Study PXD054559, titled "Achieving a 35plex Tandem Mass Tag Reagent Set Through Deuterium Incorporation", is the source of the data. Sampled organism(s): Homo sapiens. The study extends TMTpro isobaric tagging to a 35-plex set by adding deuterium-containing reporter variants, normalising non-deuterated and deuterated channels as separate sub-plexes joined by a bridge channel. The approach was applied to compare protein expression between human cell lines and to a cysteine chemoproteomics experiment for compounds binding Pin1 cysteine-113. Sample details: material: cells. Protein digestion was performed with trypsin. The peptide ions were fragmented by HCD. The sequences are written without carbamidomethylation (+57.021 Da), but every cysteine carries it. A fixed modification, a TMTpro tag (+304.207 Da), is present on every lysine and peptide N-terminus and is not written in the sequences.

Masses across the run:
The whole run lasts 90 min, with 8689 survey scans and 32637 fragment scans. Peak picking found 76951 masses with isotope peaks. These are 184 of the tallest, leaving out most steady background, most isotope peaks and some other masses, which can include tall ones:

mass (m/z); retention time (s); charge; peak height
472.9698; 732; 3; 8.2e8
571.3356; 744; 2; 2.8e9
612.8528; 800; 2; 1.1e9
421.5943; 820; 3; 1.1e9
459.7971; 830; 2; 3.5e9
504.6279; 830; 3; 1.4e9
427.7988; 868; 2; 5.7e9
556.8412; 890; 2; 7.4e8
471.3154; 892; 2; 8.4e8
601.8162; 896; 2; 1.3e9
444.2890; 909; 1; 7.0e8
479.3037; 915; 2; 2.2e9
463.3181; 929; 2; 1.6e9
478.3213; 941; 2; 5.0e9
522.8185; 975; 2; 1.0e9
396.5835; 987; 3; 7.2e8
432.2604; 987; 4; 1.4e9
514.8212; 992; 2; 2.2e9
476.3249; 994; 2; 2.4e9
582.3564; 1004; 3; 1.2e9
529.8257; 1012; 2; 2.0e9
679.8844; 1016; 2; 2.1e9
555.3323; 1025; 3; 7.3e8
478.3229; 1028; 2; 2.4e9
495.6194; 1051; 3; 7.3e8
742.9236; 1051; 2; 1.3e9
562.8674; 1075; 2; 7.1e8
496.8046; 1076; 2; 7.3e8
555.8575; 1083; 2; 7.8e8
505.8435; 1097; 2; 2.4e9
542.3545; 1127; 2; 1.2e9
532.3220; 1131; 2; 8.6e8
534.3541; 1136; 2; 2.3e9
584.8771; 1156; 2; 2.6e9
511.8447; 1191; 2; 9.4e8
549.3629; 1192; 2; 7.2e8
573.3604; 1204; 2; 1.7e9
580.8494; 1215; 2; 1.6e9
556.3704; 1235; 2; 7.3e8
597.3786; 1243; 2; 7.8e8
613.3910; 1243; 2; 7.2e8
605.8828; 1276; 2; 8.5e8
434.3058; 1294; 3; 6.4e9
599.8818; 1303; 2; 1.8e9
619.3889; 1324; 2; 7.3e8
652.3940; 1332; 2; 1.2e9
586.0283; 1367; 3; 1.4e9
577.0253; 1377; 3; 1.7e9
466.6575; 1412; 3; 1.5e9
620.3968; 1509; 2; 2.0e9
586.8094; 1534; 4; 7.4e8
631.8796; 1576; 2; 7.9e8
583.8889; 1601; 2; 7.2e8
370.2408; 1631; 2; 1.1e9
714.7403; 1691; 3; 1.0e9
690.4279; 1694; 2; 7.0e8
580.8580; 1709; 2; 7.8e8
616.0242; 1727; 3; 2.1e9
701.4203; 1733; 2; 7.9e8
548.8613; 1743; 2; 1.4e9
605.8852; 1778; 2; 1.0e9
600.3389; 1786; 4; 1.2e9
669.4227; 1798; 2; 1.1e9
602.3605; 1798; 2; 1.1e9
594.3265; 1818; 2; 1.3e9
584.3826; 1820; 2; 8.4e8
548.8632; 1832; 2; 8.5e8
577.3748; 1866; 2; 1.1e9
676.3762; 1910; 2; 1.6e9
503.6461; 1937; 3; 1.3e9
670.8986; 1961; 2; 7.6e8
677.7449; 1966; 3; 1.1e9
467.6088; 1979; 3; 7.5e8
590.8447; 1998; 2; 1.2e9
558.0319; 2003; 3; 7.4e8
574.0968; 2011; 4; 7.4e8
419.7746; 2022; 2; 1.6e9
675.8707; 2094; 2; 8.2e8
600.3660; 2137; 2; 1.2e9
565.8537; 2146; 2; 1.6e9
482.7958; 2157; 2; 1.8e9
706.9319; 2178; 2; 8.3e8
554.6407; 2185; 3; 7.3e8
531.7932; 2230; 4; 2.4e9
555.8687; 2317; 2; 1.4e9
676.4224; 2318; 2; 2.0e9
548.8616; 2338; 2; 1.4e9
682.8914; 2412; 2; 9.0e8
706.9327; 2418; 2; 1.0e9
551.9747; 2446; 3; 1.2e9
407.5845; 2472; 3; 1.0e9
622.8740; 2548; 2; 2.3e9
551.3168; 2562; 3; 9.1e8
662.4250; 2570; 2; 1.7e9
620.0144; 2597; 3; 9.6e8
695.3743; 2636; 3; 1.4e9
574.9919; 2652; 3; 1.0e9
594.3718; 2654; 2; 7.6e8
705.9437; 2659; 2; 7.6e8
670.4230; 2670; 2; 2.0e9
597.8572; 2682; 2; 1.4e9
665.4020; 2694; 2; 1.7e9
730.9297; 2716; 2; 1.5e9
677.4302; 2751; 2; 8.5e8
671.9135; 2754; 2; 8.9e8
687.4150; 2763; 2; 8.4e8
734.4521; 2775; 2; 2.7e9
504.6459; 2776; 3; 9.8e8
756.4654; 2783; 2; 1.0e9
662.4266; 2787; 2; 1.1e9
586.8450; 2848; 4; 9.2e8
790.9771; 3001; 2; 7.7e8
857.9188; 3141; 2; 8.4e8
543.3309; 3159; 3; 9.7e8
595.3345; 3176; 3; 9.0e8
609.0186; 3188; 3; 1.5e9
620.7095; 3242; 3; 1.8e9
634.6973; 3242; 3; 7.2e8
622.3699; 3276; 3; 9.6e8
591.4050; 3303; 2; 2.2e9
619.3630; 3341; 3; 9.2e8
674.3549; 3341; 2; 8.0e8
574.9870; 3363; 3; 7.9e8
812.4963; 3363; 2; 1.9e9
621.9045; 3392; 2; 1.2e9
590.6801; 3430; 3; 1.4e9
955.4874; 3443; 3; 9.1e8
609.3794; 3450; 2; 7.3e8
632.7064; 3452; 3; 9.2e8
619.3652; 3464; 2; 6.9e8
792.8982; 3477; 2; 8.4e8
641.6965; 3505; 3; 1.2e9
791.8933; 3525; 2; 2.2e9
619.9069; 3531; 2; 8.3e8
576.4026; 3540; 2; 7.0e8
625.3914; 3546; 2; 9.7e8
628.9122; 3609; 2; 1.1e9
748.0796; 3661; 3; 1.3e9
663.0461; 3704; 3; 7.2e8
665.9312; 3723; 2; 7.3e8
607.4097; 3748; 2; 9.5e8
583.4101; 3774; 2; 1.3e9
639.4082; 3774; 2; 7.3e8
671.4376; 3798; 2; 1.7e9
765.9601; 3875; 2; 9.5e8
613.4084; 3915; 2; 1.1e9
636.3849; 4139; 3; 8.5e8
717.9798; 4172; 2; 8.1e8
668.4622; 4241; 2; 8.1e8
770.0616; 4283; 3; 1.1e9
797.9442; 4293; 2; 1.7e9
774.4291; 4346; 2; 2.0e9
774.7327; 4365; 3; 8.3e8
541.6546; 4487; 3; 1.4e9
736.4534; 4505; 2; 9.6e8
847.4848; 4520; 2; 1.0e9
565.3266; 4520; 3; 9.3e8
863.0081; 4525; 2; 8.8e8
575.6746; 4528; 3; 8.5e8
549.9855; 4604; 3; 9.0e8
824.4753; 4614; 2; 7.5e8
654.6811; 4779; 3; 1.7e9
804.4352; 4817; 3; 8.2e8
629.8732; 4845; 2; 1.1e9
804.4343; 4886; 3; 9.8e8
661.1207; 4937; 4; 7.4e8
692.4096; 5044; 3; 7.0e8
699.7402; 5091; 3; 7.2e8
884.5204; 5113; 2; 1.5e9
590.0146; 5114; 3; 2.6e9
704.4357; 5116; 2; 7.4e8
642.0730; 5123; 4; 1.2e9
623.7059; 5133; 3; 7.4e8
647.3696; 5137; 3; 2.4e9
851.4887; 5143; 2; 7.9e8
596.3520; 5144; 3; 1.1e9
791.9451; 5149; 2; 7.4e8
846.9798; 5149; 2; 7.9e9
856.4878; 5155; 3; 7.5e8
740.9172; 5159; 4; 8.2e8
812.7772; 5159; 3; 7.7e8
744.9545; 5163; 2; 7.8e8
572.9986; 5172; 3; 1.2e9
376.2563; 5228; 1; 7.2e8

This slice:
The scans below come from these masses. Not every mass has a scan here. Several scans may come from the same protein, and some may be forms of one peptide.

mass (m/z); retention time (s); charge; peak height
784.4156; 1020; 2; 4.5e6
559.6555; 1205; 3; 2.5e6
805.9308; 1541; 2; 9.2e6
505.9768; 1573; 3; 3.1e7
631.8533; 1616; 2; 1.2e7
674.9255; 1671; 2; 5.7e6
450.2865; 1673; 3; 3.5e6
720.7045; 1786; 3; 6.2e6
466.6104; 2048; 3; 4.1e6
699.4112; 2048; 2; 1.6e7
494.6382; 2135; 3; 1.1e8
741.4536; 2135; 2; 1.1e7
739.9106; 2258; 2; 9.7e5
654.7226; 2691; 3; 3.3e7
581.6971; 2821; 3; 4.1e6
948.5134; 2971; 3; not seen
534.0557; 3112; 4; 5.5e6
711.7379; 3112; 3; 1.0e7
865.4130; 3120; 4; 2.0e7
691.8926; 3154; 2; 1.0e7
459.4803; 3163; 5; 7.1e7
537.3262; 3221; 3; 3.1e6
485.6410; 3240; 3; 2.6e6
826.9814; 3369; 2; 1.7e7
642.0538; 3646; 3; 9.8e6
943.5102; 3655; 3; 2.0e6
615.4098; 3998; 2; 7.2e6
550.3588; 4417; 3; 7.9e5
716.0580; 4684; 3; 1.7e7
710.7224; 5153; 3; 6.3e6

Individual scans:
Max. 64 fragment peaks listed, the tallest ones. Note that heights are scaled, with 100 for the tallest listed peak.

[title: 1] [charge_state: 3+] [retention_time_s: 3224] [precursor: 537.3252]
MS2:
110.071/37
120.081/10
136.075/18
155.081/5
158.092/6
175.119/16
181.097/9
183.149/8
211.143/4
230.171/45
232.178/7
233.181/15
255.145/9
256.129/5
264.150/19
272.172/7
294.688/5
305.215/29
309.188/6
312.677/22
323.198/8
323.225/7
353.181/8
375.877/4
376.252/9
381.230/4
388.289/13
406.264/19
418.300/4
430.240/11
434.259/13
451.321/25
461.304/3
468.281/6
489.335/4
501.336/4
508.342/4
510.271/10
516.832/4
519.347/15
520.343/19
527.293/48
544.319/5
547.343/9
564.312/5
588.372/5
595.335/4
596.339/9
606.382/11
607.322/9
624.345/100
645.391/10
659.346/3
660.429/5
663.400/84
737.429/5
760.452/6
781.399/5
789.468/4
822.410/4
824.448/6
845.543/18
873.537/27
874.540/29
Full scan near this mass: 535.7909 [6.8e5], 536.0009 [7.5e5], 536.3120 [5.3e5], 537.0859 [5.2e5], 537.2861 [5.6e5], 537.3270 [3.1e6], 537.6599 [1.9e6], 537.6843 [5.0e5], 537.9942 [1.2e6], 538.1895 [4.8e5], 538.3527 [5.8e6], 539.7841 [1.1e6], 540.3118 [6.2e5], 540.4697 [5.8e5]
Candidate: TISGPLIPPASPR (prob. 99%)
Source protein: WAS/WASL-interacting protein family member 3 (WIPF3, A6NGB9)
Peak annotations: 624.345 y6+, 663.400 b4+, 527.293 y5+, 305.215 whole tag, 874.540 b6+ isotope, 873.537 b6+, 312.677 y6++, 264.150 y5++, 406.264 b1+, 845.543 a6+, 175.119 y1+, 519.347 b2+, 606.382 b3+, 430.240 y4+, 645.391 b4-H2O+, 510.271 y5-NH3+, 255.145 y2-NH3+, 607.322 y6-NH3+, 183.149 PL-CO internal, 353.181 PPAS internal, 272.172 y2+, 760.452 b5+, 158.092 y1-NH3+, 737.429 y7+, 256.129 PAS internal, 155.081 GP internal, 588.372 b3-H2O+, 501.336 b2-H2O+, 211.143 PL internal

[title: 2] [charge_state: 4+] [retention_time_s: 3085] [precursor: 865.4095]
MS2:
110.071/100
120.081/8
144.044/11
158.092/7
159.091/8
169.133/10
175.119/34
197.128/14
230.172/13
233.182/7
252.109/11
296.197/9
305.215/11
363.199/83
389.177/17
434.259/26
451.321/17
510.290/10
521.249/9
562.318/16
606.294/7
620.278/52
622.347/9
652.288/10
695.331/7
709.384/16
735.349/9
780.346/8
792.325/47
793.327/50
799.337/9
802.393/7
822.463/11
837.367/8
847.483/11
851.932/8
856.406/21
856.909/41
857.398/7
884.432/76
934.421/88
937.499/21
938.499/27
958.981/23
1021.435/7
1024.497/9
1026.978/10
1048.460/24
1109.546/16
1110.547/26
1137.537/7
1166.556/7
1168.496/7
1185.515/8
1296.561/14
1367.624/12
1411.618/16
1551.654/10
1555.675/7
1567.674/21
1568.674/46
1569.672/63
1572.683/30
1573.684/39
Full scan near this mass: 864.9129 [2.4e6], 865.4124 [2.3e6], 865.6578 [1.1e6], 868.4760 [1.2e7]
Candidate: STEFDPTTSHPVVVDMPEHNPGQMGGTMR (prob. 99%)
Source protein: CTP synthase 1 (CTPS1, P17812)
Peak annotations: 110.071 imm. H, 934.421 y9+, 884.432 b5+, 175.119 y1+, 1048.460 y10+, 958.981 b15++, 1411.618 y13+, 1296.561 y12-H2O+, 305.215 whole tag, 510.290 PVVVD internal, 652.288 y6+, 521.249 y5+, 1024.497 b16++, 296.197 PVV internal, 837.367 y8+, 851.932 b13++, 120.081 imm. F, 1185.515 y11+, 780.346 y7+, 1168.496 y11-NH3+, 802.393 b12++, 158.092 y1-NH3+, 695.331 b10-H2O++, 1137.537 b18++

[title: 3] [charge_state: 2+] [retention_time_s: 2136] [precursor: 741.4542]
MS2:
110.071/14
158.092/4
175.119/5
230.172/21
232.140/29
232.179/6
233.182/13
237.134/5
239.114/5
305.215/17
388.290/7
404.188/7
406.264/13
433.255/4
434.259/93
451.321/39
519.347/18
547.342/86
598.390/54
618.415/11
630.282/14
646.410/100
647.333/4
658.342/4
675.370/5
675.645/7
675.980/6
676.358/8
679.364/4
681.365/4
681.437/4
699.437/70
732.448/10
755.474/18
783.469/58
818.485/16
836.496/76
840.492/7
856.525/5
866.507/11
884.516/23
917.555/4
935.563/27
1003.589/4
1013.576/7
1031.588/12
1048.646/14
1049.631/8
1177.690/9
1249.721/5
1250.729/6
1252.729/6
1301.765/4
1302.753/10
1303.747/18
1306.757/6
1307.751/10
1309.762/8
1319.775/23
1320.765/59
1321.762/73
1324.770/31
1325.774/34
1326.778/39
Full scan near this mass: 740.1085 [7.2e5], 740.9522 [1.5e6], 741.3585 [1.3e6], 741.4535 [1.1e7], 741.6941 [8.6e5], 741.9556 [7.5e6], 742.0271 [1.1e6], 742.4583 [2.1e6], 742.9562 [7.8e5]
Candidate: EIVHTFK (prob. 99%)
Source protein: WD repeat-containing protein 36 (WDR36, Q8NI36)
Peak annotations: 646.410 b3+, 434.259 b1+, 547.342 b2+, 836.496 y4+, 699.437 y3+, 783.469 b4+, 598.390 y2+, 451.321 y1+, 935.563 y5+, 884.516 b5+, 755.474 a4+, 519.347 a2+, 305.215 whole tag, 818.485 y4-H2O+, 110.071 imm. H, 1048.646 y6+, 406.264 a1+, 1031.588 b6+, 866.507 b5-H2O+, 618.415 a3+, 732.448 precursor-H2O++, 1013.576 b6-H2O+, 856.525 a5+, 237.134 VH internal, 239.114 HT internal, 1003.589 a6+, 917.555 y5-H2O+

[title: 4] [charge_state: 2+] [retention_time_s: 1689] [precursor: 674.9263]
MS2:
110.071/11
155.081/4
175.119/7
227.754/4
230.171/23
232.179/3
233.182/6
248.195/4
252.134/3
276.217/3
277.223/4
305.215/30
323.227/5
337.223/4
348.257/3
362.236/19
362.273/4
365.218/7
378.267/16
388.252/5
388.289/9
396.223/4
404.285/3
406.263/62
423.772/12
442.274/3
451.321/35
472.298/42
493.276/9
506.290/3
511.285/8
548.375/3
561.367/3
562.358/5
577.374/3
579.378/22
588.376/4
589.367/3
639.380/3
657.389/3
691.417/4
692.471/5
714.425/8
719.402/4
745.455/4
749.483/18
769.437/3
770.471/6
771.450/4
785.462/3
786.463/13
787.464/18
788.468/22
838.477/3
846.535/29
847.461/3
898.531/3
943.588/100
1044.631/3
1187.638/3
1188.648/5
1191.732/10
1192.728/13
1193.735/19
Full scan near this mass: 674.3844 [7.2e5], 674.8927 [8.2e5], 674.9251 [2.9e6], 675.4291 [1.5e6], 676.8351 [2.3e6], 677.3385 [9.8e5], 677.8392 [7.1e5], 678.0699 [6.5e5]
Candidate: TPPGIQK (prob. 98%)
Source protein: BCL-6 corepressor (BCOR, Q6W2J9)
Peak annotations: 943.588 y6+, 406.263 b1+, 472.298 y6++, 451.321 y1+, 305.215 whole tag, 846.535 y5+, 579.378 y2+, 749.483 y4+, 378.267 a1+, 423.772 y5++, 493.276 PPGIQ internal, 365.218 PPGI internal, 770.471 b5+, 396.223 PGIQ internal, 155.081 PG internal, 561.367 y2-H2O+, 252.134 PPG internal, 639.380 b4-H2O+, 898.531 b6+, 657.389 b4+

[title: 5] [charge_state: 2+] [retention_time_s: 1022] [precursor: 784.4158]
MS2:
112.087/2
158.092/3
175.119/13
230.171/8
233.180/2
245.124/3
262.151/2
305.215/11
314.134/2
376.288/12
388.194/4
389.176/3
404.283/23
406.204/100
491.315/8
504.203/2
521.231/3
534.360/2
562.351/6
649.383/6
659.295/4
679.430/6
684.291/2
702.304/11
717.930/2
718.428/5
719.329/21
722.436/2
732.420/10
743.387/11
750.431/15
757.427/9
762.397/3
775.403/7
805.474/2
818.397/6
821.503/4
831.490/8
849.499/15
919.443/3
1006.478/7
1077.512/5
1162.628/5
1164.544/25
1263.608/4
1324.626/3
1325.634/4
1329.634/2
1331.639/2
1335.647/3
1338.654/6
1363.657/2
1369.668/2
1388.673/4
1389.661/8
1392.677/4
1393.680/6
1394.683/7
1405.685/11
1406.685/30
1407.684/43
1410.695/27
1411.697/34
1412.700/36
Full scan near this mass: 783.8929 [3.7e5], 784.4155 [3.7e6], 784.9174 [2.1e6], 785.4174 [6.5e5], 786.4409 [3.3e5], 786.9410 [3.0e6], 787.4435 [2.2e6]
Candidate: VSASTVPTDGSSR (prob. 99%)
Source protein: Mitochondrial antiviral-signaling protein (MAVS, Q7Z434)
Peak annotations: 406.204 y4+, 1164.544 y12+, 404.283 b1+, 719.329 y7+, 750.431 b5+, 849.499 b6+, 175.119 y1+, 376.288 a1+, 702.304 y7-NH3+, 305.215 whole tag, 732.420 b5-H2O+, 831.490 b6-H2O+, 491.315 b2+, 775.403 precursor-H2O++, 1006.478 y10+, 649.383 b4+, 562.351 b3+, 818.397 y8+, 1077.512 y11+, 1162.628 b9+, 821.503 a6+, 388.194 y4-H2O+, 919.443 y9+, 245.124 y2-NH3+, 389.176 y4-NH3+, 521.231 y5+, 158.092 y1-NH3+, 112.087 imm. R-NH3, 534.360 a3+, 314.134 PTD internal, 504.203 y5-NH3+, 262.151 y2+, 722.436 a5+

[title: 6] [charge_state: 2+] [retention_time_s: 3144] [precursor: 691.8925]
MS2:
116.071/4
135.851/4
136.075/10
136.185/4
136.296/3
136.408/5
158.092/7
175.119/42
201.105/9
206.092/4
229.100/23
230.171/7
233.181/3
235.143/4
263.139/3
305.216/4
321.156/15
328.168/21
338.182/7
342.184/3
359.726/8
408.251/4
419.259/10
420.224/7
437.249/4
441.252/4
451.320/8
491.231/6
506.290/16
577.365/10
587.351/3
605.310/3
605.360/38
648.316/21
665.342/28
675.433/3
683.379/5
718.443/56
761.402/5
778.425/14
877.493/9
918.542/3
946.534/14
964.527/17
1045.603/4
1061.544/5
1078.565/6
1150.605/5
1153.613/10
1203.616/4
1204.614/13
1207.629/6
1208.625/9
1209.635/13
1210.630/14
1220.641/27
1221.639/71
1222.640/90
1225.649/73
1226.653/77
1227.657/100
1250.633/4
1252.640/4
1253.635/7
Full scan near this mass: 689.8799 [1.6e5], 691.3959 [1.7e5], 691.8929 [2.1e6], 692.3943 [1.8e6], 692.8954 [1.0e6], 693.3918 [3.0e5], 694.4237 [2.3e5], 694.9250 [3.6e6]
Candidate: NSVLPMVYR (prob. 99%)
Source protein: SCY1-like protein 2 (SCYL2, Q6P3W7)
Peak annotations: 718.443 b4+, 175.119 y1+, 605.360 b3+, 665.342 y5+, 648.316 y5-NH3+, 328.168 PMV internal, 964.527 y8+, 506.290 b2+, 321.156 y2-NH3+, 946.534 b6+, 778.425 y6+, 419.259 b1+, 577.365 a3+, 136.075 imm. Y, 877.493 y7+, 158.092 y1-NH3+, 420.224 y3-NH3+, 338.182 y2+, 491.231 PMVY internal, 761.402 y6-NH3+, 683.379 precursor-NH3++, 437.249 y3+, 441.252 VLPM internal, 305.216 whole tag, 1045.603 b7+, 918.542 a6+, 587.351 b3-H2O+, 342.184 LPM internal

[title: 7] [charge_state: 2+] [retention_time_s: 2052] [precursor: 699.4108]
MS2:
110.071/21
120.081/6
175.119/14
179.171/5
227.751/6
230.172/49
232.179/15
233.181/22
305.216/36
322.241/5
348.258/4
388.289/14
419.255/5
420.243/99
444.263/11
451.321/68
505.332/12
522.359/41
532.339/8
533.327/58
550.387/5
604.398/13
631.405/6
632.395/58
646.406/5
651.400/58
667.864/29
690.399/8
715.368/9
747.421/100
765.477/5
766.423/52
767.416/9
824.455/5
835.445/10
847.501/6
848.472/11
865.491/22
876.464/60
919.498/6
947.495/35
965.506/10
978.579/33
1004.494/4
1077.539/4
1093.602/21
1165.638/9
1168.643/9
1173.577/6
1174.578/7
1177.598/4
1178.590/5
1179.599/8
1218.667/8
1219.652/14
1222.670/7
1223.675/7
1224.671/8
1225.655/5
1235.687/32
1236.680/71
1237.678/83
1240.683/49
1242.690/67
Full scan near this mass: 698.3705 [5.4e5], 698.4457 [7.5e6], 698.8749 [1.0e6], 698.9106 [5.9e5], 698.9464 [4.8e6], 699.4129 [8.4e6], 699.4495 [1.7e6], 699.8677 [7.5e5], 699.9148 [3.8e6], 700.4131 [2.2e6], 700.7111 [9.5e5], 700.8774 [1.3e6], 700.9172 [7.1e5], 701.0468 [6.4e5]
Candidate: DLVDEAK (prob. 99%)
Source protein: Kelch-like protein 12 (KLHL12, Q53G59) (or a close relative)
Peak annotations: 747.421 b4+, 420.243 b1+, 451.321 y1+, 876.464 b5+, 632.395 b3+, 651.400 y3+, 533.327 b2+, 766.423 y4+, 522.359 y2+, 305.216 whole tag, 947.495 b6+, 978.579 y6+, 865.491 y5+, 604.398 a3+, 505.332 a2+, 848.472 y5-NH3+, 690.399 precursor-H2O++

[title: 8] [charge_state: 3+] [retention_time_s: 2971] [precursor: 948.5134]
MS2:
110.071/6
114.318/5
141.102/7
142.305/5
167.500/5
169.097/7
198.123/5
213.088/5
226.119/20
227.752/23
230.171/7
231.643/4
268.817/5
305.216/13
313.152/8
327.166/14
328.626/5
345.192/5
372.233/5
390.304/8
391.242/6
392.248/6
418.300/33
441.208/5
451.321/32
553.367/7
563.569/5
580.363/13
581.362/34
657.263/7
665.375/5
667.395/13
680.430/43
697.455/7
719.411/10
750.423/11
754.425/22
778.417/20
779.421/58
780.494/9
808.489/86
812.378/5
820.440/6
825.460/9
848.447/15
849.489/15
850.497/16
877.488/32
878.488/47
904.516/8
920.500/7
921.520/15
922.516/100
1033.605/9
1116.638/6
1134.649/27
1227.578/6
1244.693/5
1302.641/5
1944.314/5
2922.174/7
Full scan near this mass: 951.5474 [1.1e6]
Candidate: IYVQPQTPQSQM[Oxidation]SLPASSEK (prob. 99%)
Source protein: BRCA2-interacting transcriptional repressor EMSY (EMSY, Q7Z589)
Peak annotations: 922.516 y6+, 808.489 b4+, 680.430 b3+, 581.362 b2+, 418.300 b1+, 451.321 y1+, 1134.649 b7+, 754.425 y4+, 226.119 QP internal, 327.166 PQT internal, 305.216 whole tag, 580.363 y2+, 667.395 y3+, 825.460 y5+, 780.494 a4+, 1033.605 b6+, 390.304 a1+, 313.152 PQS internal, 169.097 PA internal, 553.367 a2+, 141.102 PA-CO internal, 1116.638 b7-H2O+, 441.208 PQSQ internal, 198.123 QP-CO internal

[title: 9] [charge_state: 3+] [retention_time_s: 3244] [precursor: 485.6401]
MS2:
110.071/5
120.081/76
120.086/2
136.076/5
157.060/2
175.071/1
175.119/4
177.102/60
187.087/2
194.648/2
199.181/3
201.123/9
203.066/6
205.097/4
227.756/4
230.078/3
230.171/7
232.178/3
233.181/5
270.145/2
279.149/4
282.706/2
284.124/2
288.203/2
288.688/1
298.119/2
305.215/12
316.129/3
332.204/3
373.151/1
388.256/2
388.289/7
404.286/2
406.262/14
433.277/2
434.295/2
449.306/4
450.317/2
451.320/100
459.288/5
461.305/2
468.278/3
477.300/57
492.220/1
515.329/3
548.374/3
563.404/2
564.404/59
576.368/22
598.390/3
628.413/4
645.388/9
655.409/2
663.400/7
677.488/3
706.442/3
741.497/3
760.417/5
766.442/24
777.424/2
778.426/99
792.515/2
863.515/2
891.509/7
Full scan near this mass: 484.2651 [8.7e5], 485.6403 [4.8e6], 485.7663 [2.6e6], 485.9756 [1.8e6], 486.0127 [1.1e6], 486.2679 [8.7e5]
Candidate: TAVSDILK (prob. 99%)
Source protein: BRCA2-interacting transcriptional repressor EMSY (EMSY, Q7Z589)
Peak annotations: 451.320 y1+, 778.426 b5+, 564.404 y2+, 477.300 b2+, 576.368 b3+, 406.262 b1+, 305.215 whole tag, 645.388 b4-H2O+, 663.400 b4+, 891.509 b6+, 203.066 SD internal, 760.417 b5-H2O+, 459.288 b2-H2O+, 449.306 a2+, 548.374 a3+, 677.488 y3+, 434.295 y1-NH3+, 282.706 y2++, 792.515 y4+, 863.515 a6+, 175.071 SD-CO internal

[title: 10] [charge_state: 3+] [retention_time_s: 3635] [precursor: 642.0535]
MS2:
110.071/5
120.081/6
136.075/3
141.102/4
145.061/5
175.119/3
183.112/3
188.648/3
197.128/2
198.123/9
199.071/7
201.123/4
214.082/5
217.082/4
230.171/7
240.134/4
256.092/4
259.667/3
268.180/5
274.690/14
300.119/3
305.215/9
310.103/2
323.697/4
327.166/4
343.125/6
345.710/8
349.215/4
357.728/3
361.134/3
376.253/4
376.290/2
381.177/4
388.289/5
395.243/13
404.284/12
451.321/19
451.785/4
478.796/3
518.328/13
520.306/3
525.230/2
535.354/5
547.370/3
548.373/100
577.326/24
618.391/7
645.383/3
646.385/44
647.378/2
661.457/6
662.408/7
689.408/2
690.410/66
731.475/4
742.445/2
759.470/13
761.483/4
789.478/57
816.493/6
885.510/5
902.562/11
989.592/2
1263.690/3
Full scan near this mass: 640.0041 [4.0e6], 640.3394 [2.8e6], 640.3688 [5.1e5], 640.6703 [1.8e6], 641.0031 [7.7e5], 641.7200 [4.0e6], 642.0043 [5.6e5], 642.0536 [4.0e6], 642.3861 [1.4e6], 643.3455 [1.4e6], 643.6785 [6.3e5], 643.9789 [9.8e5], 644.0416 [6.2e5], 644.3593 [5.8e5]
Candidate: AGSGLVLSGSEIPK isolated at M+1 (prob. 99%)
Source protein: BCL-6 corepressor (BCOR, Q6W2J9)
Peak annotations: 548.373 y2+, 690.410 b5+, 789.478 b6+, 577.326 b4+, 451.321 y1+, 274.690 y2++, 902.562 b7+, 305.215 whole tag, 199.071 SE-H2O internal, 661.457 y3+, 145.061 GS internal, 201.123 LS internal, 376.253 b1+, 761.483 a6+, 217.082 SE internal, 520.306 b3+, 183.112 LS-H2O internal, 361.134 SGSE internal, 989.592 b8+

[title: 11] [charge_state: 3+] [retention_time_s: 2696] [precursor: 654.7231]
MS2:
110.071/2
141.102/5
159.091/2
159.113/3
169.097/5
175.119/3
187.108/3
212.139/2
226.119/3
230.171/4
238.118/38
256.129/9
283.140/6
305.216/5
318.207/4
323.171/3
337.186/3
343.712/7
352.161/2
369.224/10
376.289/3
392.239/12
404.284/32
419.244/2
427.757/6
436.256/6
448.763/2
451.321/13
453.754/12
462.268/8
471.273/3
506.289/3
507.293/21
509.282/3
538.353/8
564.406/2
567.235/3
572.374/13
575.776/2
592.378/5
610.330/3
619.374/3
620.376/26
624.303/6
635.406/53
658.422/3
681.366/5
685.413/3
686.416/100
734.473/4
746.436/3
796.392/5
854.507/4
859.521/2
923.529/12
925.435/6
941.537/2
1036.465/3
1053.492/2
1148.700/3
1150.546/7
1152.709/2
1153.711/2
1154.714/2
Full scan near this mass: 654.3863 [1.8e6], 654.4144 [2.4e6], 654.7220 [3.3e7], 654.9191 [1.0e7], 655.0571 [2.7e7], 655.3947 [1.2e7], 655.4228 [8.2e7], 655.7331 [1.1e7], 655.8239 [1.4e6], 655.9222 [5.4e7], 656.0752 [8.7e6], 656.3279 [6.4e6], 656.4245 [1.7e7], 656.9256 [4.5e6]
Candidate: VPANPASVSTVPSK (prob. 99%)
Source protein: Mitochondrial antiviral-signaling protein (MAVS, Q7Z434)
Peak annotations: 686.416 b4+, 635.406 y3+, 238.118 PAS-H2O internal, 404.284 b1+, 451.321 y1+, 572.374 b3+, 923.529 b7-H2O+, 256.129 PAS internal, 538.353 y2+, 283.140 PAN internal, 169.097 PA internal, 305.216 whole tag, 141.102 PA-CO internal, 318.207 y3++, 854.507 b6+, 734.473 y4+, 187.108 SV internal, 159.113 SV-CO internal, 376.289 a1+, 658.422 a4+, 941.537 b7+

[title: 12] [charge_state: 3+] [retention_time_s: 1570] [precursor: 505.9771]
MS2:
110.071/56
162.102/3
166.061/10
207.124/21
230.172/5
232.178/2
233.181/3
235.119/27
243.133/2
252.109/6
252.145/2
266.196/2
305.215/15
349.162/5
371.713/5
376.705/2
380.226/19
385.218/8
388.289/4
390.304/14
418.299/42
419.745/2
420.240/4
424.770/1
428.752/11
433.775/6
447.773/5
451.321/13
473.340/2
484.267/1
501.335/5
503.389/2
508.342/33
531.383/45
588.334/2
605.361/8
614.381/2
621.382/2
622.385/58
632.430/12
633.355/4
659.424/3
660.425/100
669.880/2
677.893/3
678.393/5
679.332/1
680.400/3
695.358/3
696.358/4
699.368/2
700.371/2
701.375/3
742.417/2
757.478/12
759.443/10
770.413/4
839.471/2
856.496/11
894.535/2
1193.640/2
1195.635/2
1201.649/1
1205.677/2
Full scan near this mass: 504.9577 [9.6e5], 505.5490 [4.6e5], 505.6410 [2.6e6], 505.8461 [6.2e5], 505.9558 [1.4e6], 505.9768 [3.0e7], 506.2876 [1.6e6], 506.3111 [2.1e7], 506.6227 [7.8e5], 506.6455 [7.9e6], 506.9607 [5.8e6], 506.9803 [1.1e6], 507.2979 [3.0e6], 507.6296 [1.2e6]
Candidate: ILEPHNGK (prob. 99%)
Source protein: Tyrosine-protein phosphatase non-receptor type 1 (PTPN1, P18031)
Peak annotations: 660.425 b3+, 622.385 y3+, 110.071 imm. H, 531.383 b2+, 418.299 b1+, 508.342 y2+, 235.119 PH internal, 207.124 PH-CO internal, 380.226 y4++, 305.215 whole tag, 390.304 a1+, 451.321 y1+, 632.430 a3+, 757.478 b4+, 856.496 y5+, 428.752 y5++, 759.443 y4+, 605.361 y3-NH3+, 252.109 HN internal, 371.713 y4-NH3++, 349.162 PHN internal, 447.773 b5++, 420.240 y5-NH3++, 503.389 a2+, 742.417 y4-NH3+, 243.133 LE internal, 894.535 b5+, 839.471 y5-NH3+, 484.267 y6-H2O++

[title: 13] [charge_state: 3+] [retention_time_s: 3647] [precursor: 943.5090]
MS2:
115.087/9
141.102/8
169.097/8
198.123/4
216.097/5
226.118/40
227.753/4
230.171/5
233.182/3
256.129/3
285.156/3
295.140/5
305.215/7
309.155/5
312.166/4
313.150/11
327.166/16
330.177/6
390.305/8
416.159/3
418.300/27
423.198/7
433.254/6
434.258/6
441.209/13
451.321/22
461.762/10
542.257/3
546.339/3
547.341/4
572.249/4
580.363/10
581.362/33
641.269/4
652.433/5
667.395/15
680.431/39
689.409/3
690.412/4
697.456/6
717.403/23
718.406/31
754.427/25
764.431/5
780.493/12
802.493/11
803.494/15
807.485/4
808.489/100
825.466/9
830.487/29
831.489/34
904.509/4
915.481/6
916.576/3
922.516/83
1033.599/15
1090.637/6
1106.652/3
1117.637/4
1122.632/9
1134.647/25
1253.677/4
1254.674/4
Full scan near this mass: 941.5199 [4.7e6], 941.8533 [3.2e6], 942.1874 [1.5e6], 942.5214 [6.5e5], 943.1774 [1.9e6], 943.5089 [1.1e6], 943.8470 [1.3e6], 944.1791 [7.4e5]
Candidate: IYVQPQTPQSQMSLPASSEK isolated at M+1 (prob. 90%); or IYVQPQTPQ[Deamidated]SQMSLPASSEK (prob. 5%)
The 1 Da shift has two readings: isotope or deamidation.
Source protein: BRCA2-interacting transcriptional repressor EMSY (EMSY, Q7Z589)
Peak annotations (top candidate): 808.489 b4+, 922.516 y6+, 226.118 QP internal, 680.431 b3+, 581.362 b2+, 418.300 b1+, 1134.647 b7+, 754.427 y4+, 451.321 y1+, 327.166 PQT internal, 1033.599 b6+, 667.395 y3+, 441.209 PQSQ internal, 780.493 a4+, 313.150 PQS internal, 580.363 y2+, 461.762 y6++, 825.466 y5+, 1122.632 y8+, 141.102 PA-CO internal, 169.097 PA internal, 390.305 a1+, 305.215 whole tag, 216.097 QS internal, 309.155 PQT-H2O internal, 652.433 a3+, 295.140 PQS-H2O internal, 198.123 QP-CO internal, 572.249 PQSQM internal, 1254.674 y9+ isotope, 904.509 y6-H2O+, 1253.677 y9+, 1106.652 a7+, 256.129 PAS internal

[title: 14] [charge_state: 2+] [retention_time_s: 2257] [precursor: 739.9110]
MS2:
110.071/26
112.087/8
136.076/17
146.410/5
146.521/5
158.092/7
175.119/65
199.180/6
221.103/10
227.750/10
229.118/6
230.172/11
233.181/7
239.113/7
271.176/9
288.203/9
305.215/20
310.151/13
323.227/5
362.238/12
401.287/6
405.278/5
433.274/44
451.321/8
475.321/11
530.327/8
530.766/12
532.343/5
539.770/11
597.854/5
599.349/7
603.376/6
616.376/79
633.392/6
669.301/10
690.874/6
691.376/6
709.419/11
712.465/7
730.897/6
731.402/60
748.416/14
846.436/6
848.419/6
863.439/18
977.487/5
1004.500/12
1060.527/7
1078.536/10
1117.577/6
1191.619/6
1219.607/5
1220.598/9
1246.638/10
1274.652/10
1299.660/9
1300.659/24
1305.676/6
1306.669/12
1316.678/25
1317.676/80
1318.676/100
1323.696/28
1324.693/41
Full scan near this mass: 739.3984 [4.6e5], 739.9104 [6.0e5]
Candidate: GLGTDDNTLIR (prob. 99%)
Source protein: Annexin A4 (ANXA4, P09525)
Peak annotations: 616.376 y5+, 175.119 y1+, 731.402 y6+, 305.215 whole tag, 863.439 b6+, 748.416 b5+, 362.238 b1+, 1004.500 y9+, 475.321 b2+, 1078.536 b8+, 288.203 y2+, 271.176 y2-NH3+, 112.087 imm. R-NH3, 158.092 y1-NH3+, 599.349 y5-NH3+, 1060.527 b8-H2O+, 1191.619 b9+, 1117.577 y10+, 401.287 y3+, 633.392 b4+, 730.897 precursor-H2O++, 846.436 y7+, 977.487 b7+, 532.343 b3+

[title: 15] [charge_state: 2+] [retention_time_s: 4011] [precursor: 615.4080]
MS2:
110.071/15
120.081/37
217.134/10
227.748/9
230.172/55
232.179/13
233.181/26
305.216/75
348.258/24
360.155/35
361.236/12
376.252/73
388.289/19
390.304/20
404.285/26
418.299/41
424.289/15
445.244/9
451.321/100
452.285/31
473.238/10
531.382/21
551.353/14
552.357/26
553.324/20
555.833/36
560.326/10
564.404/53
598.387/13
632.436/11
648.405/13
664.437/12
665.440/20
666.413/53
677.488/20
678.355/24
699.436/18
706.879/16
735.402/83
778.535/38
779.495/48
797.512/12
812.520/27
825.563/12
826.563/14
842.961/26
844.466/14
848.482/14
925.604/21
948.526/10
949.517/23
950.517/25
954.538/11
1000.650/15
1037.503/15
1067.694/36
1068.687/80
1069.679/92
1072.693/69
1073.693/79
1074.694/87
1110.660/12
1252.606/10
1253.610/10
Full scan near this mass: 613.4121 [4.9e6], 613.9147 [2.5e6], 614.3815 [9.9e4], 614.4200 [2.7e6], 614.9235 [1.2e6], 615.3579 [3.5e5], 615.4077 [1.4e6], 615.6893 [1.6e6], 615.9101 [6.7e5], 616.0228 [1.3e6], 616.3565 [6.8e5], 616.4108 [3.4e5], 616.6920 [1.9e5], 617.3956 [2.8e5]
Candidate: no reliable match

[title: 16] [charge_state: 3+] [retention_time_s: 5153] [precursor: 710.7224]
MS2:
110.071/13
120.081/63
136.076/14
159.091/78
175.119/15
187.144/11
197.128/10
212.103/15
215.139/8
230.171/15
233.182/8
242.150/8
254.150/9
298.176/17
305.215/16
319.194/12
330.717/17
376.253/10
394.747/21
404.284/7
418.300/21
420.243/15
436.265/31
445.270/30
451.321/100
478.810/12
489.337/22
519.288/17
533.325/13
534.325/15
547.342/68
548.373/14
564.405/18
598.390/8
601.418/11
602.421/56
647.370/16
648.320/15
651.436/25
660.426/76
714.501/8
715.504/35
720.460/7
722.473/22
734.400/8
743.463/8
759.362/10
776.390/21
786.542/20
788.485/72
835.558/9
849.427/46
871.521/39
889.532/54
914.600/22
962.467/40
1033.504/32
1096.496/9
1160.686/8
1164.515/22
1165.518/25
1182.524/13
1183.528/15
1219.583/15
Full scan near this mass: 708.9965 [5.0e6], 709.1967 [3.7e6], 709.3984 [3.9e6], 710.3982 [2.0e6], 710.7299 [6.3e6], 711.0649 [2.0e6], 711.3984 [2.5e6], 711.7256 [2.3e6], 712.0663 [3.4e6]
Candidate: DLNSDMDSILASLK (prob. 99%)
Source protein: Trifunctional enzyme subunit alpha, mitochondrial (HADHA, P40939)
Peak annotations: 451.321 y1+, 849.427 b5+, 651.436 y3+, 1165.518 b8-H2O+ isotope, 722.473 y4+, 1164.515 b8-H2O+, 564.405 y2+, 305.215 whole tag, 647.370 b3+, 1183.528 b8+ isotope, 420.243 b1+, 1182.524 b8+, 533.325 b2+, 835.558 y5+, 734.400 b4+

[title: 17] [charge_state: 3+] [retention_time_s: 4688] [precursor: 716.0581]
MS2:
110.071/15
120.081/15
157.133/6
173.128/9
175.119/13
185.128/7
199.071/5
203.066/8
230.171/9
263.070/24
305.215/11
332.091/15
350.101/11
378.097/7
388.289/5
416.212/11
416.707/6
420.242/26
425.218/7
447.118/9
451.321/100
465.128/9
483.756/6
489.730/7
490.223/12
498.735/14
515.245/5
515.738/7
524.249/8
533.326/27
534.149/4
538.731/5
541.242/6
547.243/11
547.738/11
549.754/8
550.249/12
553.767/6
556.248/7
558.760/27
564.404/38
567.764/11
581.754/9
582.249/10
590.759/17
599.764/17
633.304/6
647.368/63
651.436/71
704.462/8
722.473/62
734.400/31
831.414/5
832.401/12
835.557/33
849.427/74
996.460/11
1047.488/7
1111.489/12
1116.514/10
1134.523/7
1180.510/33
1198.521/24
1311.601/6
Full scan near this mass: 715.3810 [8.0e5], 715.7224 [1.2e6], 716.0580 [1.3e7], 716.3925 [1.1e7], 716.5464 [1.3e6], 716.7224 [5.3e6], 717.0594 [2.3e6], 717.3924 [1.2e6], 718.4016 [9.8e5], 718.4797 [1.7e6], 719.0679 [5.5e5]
Relative to scan 16, the neutral mass is about 16.01 Da heavier. Recurring here: scan 16's b3+, b4+, b5+, y1+, y2+, y3+, y4+ and y5+. Shifted by that mass: scan 16's b8+ to 1198.521.
Candidate: DLNSDM[Oxidation]DSILASLK (prob. 99%)
Source protein: Trifunctional enzyme subunit alpha, mitochondrial (HADHA, P40939)
Peak annotations: 451.321 y1+, 849.427 b5+, 651.436 y3+, 647.368 b3+, 722.473 y4+, 564.404 y2+, 1180.510 b8-H2O+, 835.557 y5+, 734.400 b4+, 533.326 b2+, 420.242 b1+, 1198.521 b8+, 263.070 DM[Oxidation] internal, 332.091 SDM[Oxidation]-H2O internal, 1111.489 b7+, 832.401 b5-NH3+, 996.460 b6+, 350.101 SDM[Oxidation] internal, 305.215 whole tag, 465.128 SDM[Oxidation]D internal, 704.462 y4-H2O+, 203.066 SD internal, 378.097 DM[Oxidation]D internal, 1047.488 b7-CH4SO+, 1134.523 b8-CH4SO+, 185.128 LA internal, 1311.601 b9+, 157.133 LA-CO internal, 831.414 b5-H2O+

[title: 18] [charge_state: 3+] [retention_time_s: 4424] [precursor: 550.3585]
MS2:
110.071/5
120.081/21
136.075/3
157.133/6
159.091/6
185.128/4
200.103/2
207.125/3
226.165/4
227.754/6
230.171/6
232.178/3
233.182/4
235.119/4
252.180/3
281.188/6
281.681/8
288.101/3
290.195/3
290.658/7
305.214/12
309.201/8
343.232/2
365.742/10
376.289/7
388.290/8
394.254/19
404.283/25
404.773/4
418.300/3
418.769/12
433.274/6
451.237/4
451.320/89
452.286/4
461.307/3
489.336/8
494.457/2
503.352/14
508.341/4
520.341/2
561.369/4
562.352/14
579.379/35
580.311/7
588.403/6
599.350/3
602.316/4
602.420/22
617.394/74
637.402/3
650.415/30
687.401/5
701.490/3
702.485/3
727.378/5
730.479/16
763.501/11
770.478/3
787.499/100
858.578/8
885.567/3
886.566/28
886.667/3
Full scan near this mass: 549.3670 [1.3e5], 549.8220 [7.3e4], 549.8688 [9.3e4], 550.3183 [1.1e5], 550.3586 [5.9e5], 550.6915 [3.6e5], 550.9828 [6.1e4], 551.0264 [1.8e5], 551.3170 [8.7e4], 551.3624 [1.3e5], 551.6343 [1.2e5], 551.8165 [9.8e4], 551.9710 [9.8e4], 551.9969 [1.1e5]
Candidate: VVNLGVLAQK (prob. 99%)
Source protein: WD repeat-containing protein 36 (WDR36, Q8NI36)
Peak annotations: 787.499 b5+, 451.320 y1+, 617.394 b3+, 579.379 y2+, 650.415 y3+, 886.566 b6+, 404.283 b1+, 730.479 b4+, 503.352 b2+, 562.352 y2-NH3+, 305.214 whole tag, 763.501 y4+, 281.681 y2-NH3++, 858.578 a6+, 376.289 a1+, 157.133 LA-CO internal, 185.128 LA internal, 561.369 y2-H2O+, 226.165 y1++, 702.485 a4+, 770.478 b5-NH3+, 290.195 y2++, 200.103 AQ internal

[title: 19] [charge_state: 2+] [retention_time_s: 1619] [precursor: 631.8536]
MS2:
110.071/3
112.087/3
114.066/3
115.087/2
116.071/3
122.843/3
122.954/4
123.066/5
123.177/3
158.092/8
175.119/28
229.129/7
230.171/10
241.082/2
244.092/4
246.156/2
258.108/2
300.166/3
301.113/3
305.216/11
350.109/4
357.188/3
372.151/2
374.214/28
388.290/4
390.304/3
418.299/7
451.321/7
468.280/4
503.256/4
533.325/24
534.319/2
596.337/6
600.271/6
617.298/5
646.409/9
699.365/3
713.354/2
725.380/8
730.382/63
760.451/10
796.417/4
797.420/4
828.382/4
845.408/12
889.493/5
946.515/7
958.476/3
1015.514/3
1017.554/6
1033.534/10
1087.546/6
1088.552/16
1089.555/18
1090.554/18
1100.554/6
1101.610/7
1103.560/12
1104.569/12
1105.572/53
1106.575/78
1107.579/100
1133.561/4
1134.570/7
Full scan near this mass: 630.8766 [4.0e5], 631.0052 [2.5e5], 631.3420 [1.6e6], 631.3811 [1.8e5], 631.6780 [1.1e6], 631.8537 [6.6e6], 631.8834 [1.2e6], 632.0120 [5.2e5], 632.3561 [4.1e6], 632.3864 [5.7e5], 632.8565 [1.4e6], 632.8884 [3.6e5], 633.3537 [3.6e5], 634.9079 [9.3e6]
Candidate: LDINEGAAR (prob. 99%)
Source protein: EF-hand domain-containing protein D1 (EFHD1, Q9BUP0)
Peak annotations: 730.382 y7+, 374.214 y4+, 175.119 y1+, 533.325 b2+, 845.408 y8+, 305.216 whole tag, 760.451 b4+, 646.409 b3+, 158.092 y1-NH3+, 229.129 y2-NH3+, 418.299 b1+, 946.515 b6+, 1017.554 b7+, 600.271 y6-NH3+, 889.493 b5+, 617.298 y6+, 503.256 y5+, 828.382 y8-NH3+, 112.087 imm. R-NH3, 357.188 y4-NH3+, 301.113 NEG internal, 390.304 a1+, 300.166 y3-NH3+, 246.156 y2+, 372.151 NEGA internal, 258.108 EGA internal, 713.354 y7-NH3+

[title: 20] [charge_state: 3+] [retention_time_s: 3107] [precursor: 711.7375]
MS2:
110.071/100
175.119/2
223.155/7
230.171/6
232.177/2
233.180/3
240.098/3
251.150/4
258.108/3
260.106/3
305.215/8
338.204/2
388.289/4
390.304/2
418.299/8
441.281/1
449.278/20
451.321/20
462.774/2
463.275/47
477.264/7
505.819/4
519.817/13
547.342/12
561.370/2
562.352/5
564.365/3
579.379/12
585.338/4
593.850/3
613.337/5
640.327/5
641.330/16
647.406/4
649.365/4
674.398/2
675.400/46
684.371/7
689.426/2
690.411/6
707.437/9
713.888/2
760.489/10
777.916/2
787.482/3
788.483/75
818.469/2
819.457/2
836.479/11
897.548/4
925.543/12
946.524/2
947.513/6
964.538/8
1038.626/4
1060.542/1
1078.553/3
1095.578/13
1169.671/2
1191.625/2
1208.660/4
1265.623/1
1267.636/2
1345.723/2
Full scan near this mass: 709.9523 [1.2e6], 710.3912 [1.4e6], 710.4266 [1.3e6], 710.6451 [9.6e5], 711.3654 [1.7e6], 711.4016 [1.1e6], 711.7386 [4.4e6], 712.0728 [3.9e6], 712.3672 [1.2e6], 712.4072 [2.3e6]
Candidate: LEQLHIMQEQQK (prob. 99%)
Source protein: SCY1-like protein 2 (SCYL2, Q6P3W7)
Peak annotations: 110.071 imm. H, 788.483 b4+, 463.275 b5++, 675.400 b3+, 451.321 y1+, 1095.578 y6+, 519.817 b6++, 925.543 b5+, 547.342 b2+, 579.379 y2+, 836.479 y4+, 760.489 a4+, 707.437 y3+, 305.215 whole tag, 418.299 b1+, 964.538 y5+, 223.155 LH-CO internal, 690.411 y3-NH3+, 947.513 y5-NH3+, 562.352 y2-NH3+, 897.548 a5+, 647.406 a3+, 251.150 LH internal, 649.365 b8++, 585.338 b7++, 1208.660 y7+, 1038.626 b6+, 258.108 EQ internal, 1078.553 y6-NH3+, 260.106 MQ internal, 240.098 EQ-H2O internal, 818.469 y4-H2O+, 713.888 b9++, 1345.723 y8+, 689.426 y3-H2O+, 819.457 y4-NH3+, 390.304 a1+, 1169.671 b7+, 561.370 y2-H2O+, 777.916 b10++, 946.524 y5-H2O+

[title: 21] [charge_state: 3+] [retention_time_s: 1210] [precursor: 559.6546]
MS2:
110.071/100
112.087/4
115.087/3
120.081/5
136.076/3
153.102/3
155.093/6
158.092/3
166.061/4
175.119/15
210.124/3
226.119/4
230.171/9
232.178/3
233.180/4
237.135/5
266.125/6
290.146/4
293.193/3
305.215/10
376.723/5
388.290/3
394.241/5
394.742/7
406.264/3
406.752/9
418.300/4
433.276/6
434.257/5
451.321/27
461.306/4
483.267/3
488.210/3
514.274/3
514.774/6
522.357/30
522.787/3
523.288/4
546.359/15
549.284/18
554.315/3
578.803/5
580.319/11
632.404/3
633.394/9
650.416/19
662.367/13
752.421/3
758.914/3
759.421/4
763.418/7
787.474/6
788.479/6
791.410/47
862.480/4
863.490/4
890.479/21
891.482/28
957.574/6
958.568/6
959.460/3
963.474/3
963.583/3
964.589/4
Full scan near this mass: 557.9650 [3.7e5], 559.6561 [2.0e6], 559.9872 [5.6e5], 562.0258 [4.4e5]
Candidate: EDLEVHQAK (prob. 99%)
Source protein: Mitochondrial potassium channel (CCDC51, Q96ER9)
Peak annotations: 110.071 imm. H, 791.410 b4+, 522.357 y2+, 451.321 y1+, 890.479 b5+, 650.416 y3+, 549.284 b2+, 662.367 b3+, 305.215 whole tag, 633.394 y3-NH3+, 763.418 a4+, 266.125 HQ internal, 787.474 y4+, 434.257 b1+, 237.135 VH internal, 394.241 y4++, 863.490 a5+ isotope, 862.480 a5+, 632.404 y3-H2O+, 406.264 a1+, 514.274 b6++

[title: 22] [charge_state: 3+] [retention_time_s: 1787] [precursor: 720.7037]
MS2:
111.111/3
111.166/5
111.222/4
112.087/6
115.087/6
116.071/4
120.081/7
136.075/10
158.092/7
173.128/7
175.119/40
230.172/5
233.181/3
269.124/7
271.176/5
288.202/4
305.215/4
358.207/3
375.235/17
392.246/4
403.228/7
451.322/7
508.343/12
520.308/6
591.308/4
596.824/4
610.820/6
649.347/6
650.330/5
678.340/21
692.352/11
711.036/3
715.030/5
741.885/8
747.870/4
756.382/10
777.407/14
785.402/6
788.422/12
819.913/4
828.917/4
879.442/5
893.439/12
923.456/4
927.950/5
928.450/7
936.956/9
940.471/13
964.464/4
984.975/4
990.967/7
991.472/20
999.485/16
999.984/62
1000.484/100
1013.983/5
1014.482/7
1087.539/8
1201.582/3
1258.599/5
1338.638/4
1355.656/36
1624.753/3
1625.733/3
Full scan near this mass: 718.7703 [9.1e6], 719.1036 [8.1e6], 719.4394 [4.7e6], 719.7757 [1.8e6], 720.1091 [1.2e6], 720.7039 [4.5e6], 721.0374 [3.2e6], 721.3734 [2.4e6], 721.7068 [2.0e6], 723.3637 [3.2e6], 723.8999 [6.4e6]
Candidate: SQERPGNFYVSSESIR (prob. 99%)
Source protein: Phosphoinositide 3-kinase adapter protein 1 (PIK3AP1, Q6ZUJ8)
Peak annotations: 175.119 y1+, 1355.656 y12+, 678.340 y6+, 375.235 y3+, 777.407 y7+, 940.471 y8+, 788.422 b4-NH3+, 893.439 b13++, 692.352 b9++, 756.382 y13++, 136.075 imm. Y, 936.956 b14++, 741.885 b10++, 1087.539 y9+, 158.092 y1-NH3+, 403.228 b4++, 928.450 b14-H2O++ isotope, 120.081 imm. F, 269.124 PGN internal, 649.347 b3+, 610.820 b8++, 520.308 b2+, 785.402 b11++, 112.087 imm. R-NH3, 927.950 b14-H2O++, 1258.599 y11+, 715.030 precursor-NH3+++, 271.176 y2-NH3+, 305.215 whole tag, 591.308 y5+, 392.246 b1+, 984.975 b15-NH3++, 828.917 b12++, 288.202 y2+, 747.870 y13-NH3++, 1338.638 y12-NH3+, 819.913 b12-H2O++, 358.207 y3-NH3+, 1201.582 y10+

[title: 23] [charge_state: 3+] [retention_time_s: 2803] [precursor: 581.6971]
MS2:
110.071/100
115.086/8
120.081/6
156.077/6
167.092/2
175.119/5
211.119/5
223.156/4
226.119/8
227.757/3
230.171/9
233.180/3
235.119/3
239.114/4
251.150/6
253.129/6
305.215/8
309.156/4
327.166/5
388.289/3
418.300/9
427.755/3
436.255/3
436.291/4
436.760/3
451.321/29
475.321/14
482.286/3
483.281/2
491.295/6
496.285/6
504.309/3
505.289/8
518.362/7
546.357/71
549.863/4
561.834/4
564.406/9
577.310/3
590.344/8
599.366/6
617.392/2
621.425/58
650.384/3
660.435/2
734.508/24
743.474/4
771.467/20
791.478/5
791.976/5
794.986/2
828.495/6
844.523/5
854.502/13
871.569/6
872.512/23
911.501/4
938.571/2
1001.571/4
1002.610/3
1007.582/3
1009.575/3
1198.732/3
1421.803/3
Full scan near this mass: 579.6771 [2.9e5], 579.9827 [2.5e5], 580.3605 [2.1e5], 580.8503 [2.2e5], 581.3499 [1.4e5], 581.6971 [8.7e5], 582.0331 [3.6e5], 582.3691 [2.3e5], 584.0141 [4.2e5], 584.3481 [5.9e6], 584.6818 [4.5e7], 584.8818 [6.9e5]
Candidate: LGAPQTHLGLK (prob. 99%)
Source protein: EF-hand domain-containing protein D1 (EFHD1, Q9BUP0) (or a close relative)
Peak annotations: 110.071 imm. H, 546.357 b3+, 621.425 y3+, 451.321 y1+, 734.508 y4+, 872.512 b6+, 771.467 b5+, 475.321 b2+, 854.502 b6-H2O+, 418.300 b1+, 564.406 y2+, 226.119 PQ internal, 505.289 b7++, 305.215 whole tag, 590.344 b9++, 518.362 a3+, 251.150 HL internal, 871.569 y5+, 599.366 y8++, 496.285 b7-H2O++, 327.166 PQT internal, 844.523 a6+, 211.119 TH-CO internal, 239.114 TH internal, 309.156 PQT-H2O internal, 223.156 HL-CO internal, 436.291 y5++, 561.834 b8++, 743.474 a5+, 1009.575 b7+, 577.310 PQTHL internal

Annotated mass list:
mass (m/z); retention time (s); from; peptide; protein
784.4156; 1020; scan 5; VSASTVPTDGSSR; MAVS
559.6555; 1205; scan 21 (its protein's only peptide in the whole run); EDLEVHQAK; CCDC51 (rests on one peptide)
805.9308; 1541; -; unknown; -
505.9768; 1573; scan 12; ILEPHNGK; PTPN1
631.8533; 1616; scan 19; LDINEGAAR; EFHD1
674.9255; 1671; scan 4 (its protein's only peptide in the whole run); TPPGIQK; BCOR (rests on one peptide)
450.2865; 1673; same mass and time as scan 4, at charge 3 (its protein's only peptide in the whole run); TPPGIQK; BCOR (rests on one peptide)
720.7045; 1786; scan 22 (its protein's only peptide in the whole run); SQERPGNFYVSSESIR; PIK3AP1 (rests on one peptide)
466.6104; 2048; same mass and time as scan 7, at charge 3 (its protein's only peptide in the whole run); DLVDEAK; KLHL12 (or a close relative) (rests on one peptide)
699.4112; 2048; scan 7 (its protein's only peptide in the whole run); DLVDEAK; KLHL12 (or a close relative) (rests on one peptide)
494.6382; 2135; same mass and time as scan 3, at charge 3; EIVHTFK; WDR36
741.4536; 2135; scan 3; EIVHTFK; WDR36
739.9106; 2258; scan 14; GLGTDDNTLIR; ANXA4
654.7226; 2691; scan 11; VPANPASVSTVPSK; MAVS
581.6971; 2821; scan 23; LGAPQTHLGLK; EFHD1 (or a close relative)
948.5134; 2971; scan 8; IYVQPQTPQSQM[Oxidation]SLPASSEK; EMSY
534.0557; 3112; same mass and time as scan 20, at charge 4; LEQLHIMQEQQK; SCYL2
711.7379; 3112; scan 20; LEQLHIMQEQQK; SCYL2
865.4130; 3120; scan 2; STEFDPTTSHPVVVDMPEHNPGQMGGTMR; CTPS1
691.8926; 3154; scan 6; NSVLPMVYR; SCYL2
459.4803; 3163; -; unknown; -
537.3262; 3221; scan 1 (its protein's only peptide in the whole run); TISGPLIPPASPR; WIPF3 (rests on one peptide)
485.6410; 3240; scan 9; TAVSDILK; EMSY
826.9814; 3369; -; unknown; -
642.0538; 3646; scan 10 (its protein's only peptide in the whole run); AGSGLVLSGSEIPK isolated at M+1; BCOR (rests on one peptide)
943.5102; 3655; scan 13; IYVQPQTPQSQMSLPASSEK isolated at M+1; EMSY
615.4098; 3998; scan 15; unknown; -
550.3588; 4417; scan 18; VVNLGVLAQK; WDR36
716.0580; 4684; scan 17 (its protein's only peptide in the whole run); DLNSDM[Oxidation]DSILASLK; HADHA (rests on one peptide)
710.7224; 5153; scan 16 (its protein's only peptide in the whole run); DLNSDMDSILASLK; HADHA (rests on one peptide)

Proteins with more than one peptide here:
- Scans 3 and 18: 2 peptides of WD repeat-containing protein 36 (WDR36, Q8NI36). These scans cover residues 97-103 and 759-768 of its 895 residues.
- Scans 4 and 10: 2 peptides of BCL-6 corepressor (BCOR, Q6W2J9). These scans cover residues 151-157 and 471-484 of its 1755 residues.
- Scans 5 and 11: 2 peptides of Mitochondrial antiviral-signaling protein (MAVS, Q7Z434). These scans cover residues 312-325 and 372-384 of its 540 residues.
- Scans 6 and 20: 2 peptides of SCY1-like protein 2 (SCYL2, Q6P3W7). These scans cover residues 447-455 and 610-621 of its 929 residues.
- Scans 8, 9 and 13: 2 peptides of BRCA2-interacting transcriptional repressor EMSY (EMSY, Q7Z589). These scans cover residues 1067-1086 and 1144-1151 of its 1322 residues.
- Scans 19 and 23: 2 peptides of EF-hand domain-containing protein D1 (EFHD1, Q9BUP0). These scans cover residues 63-71 and 122-132 of its 239 residues. 1 of the peptides could also come from a close relative.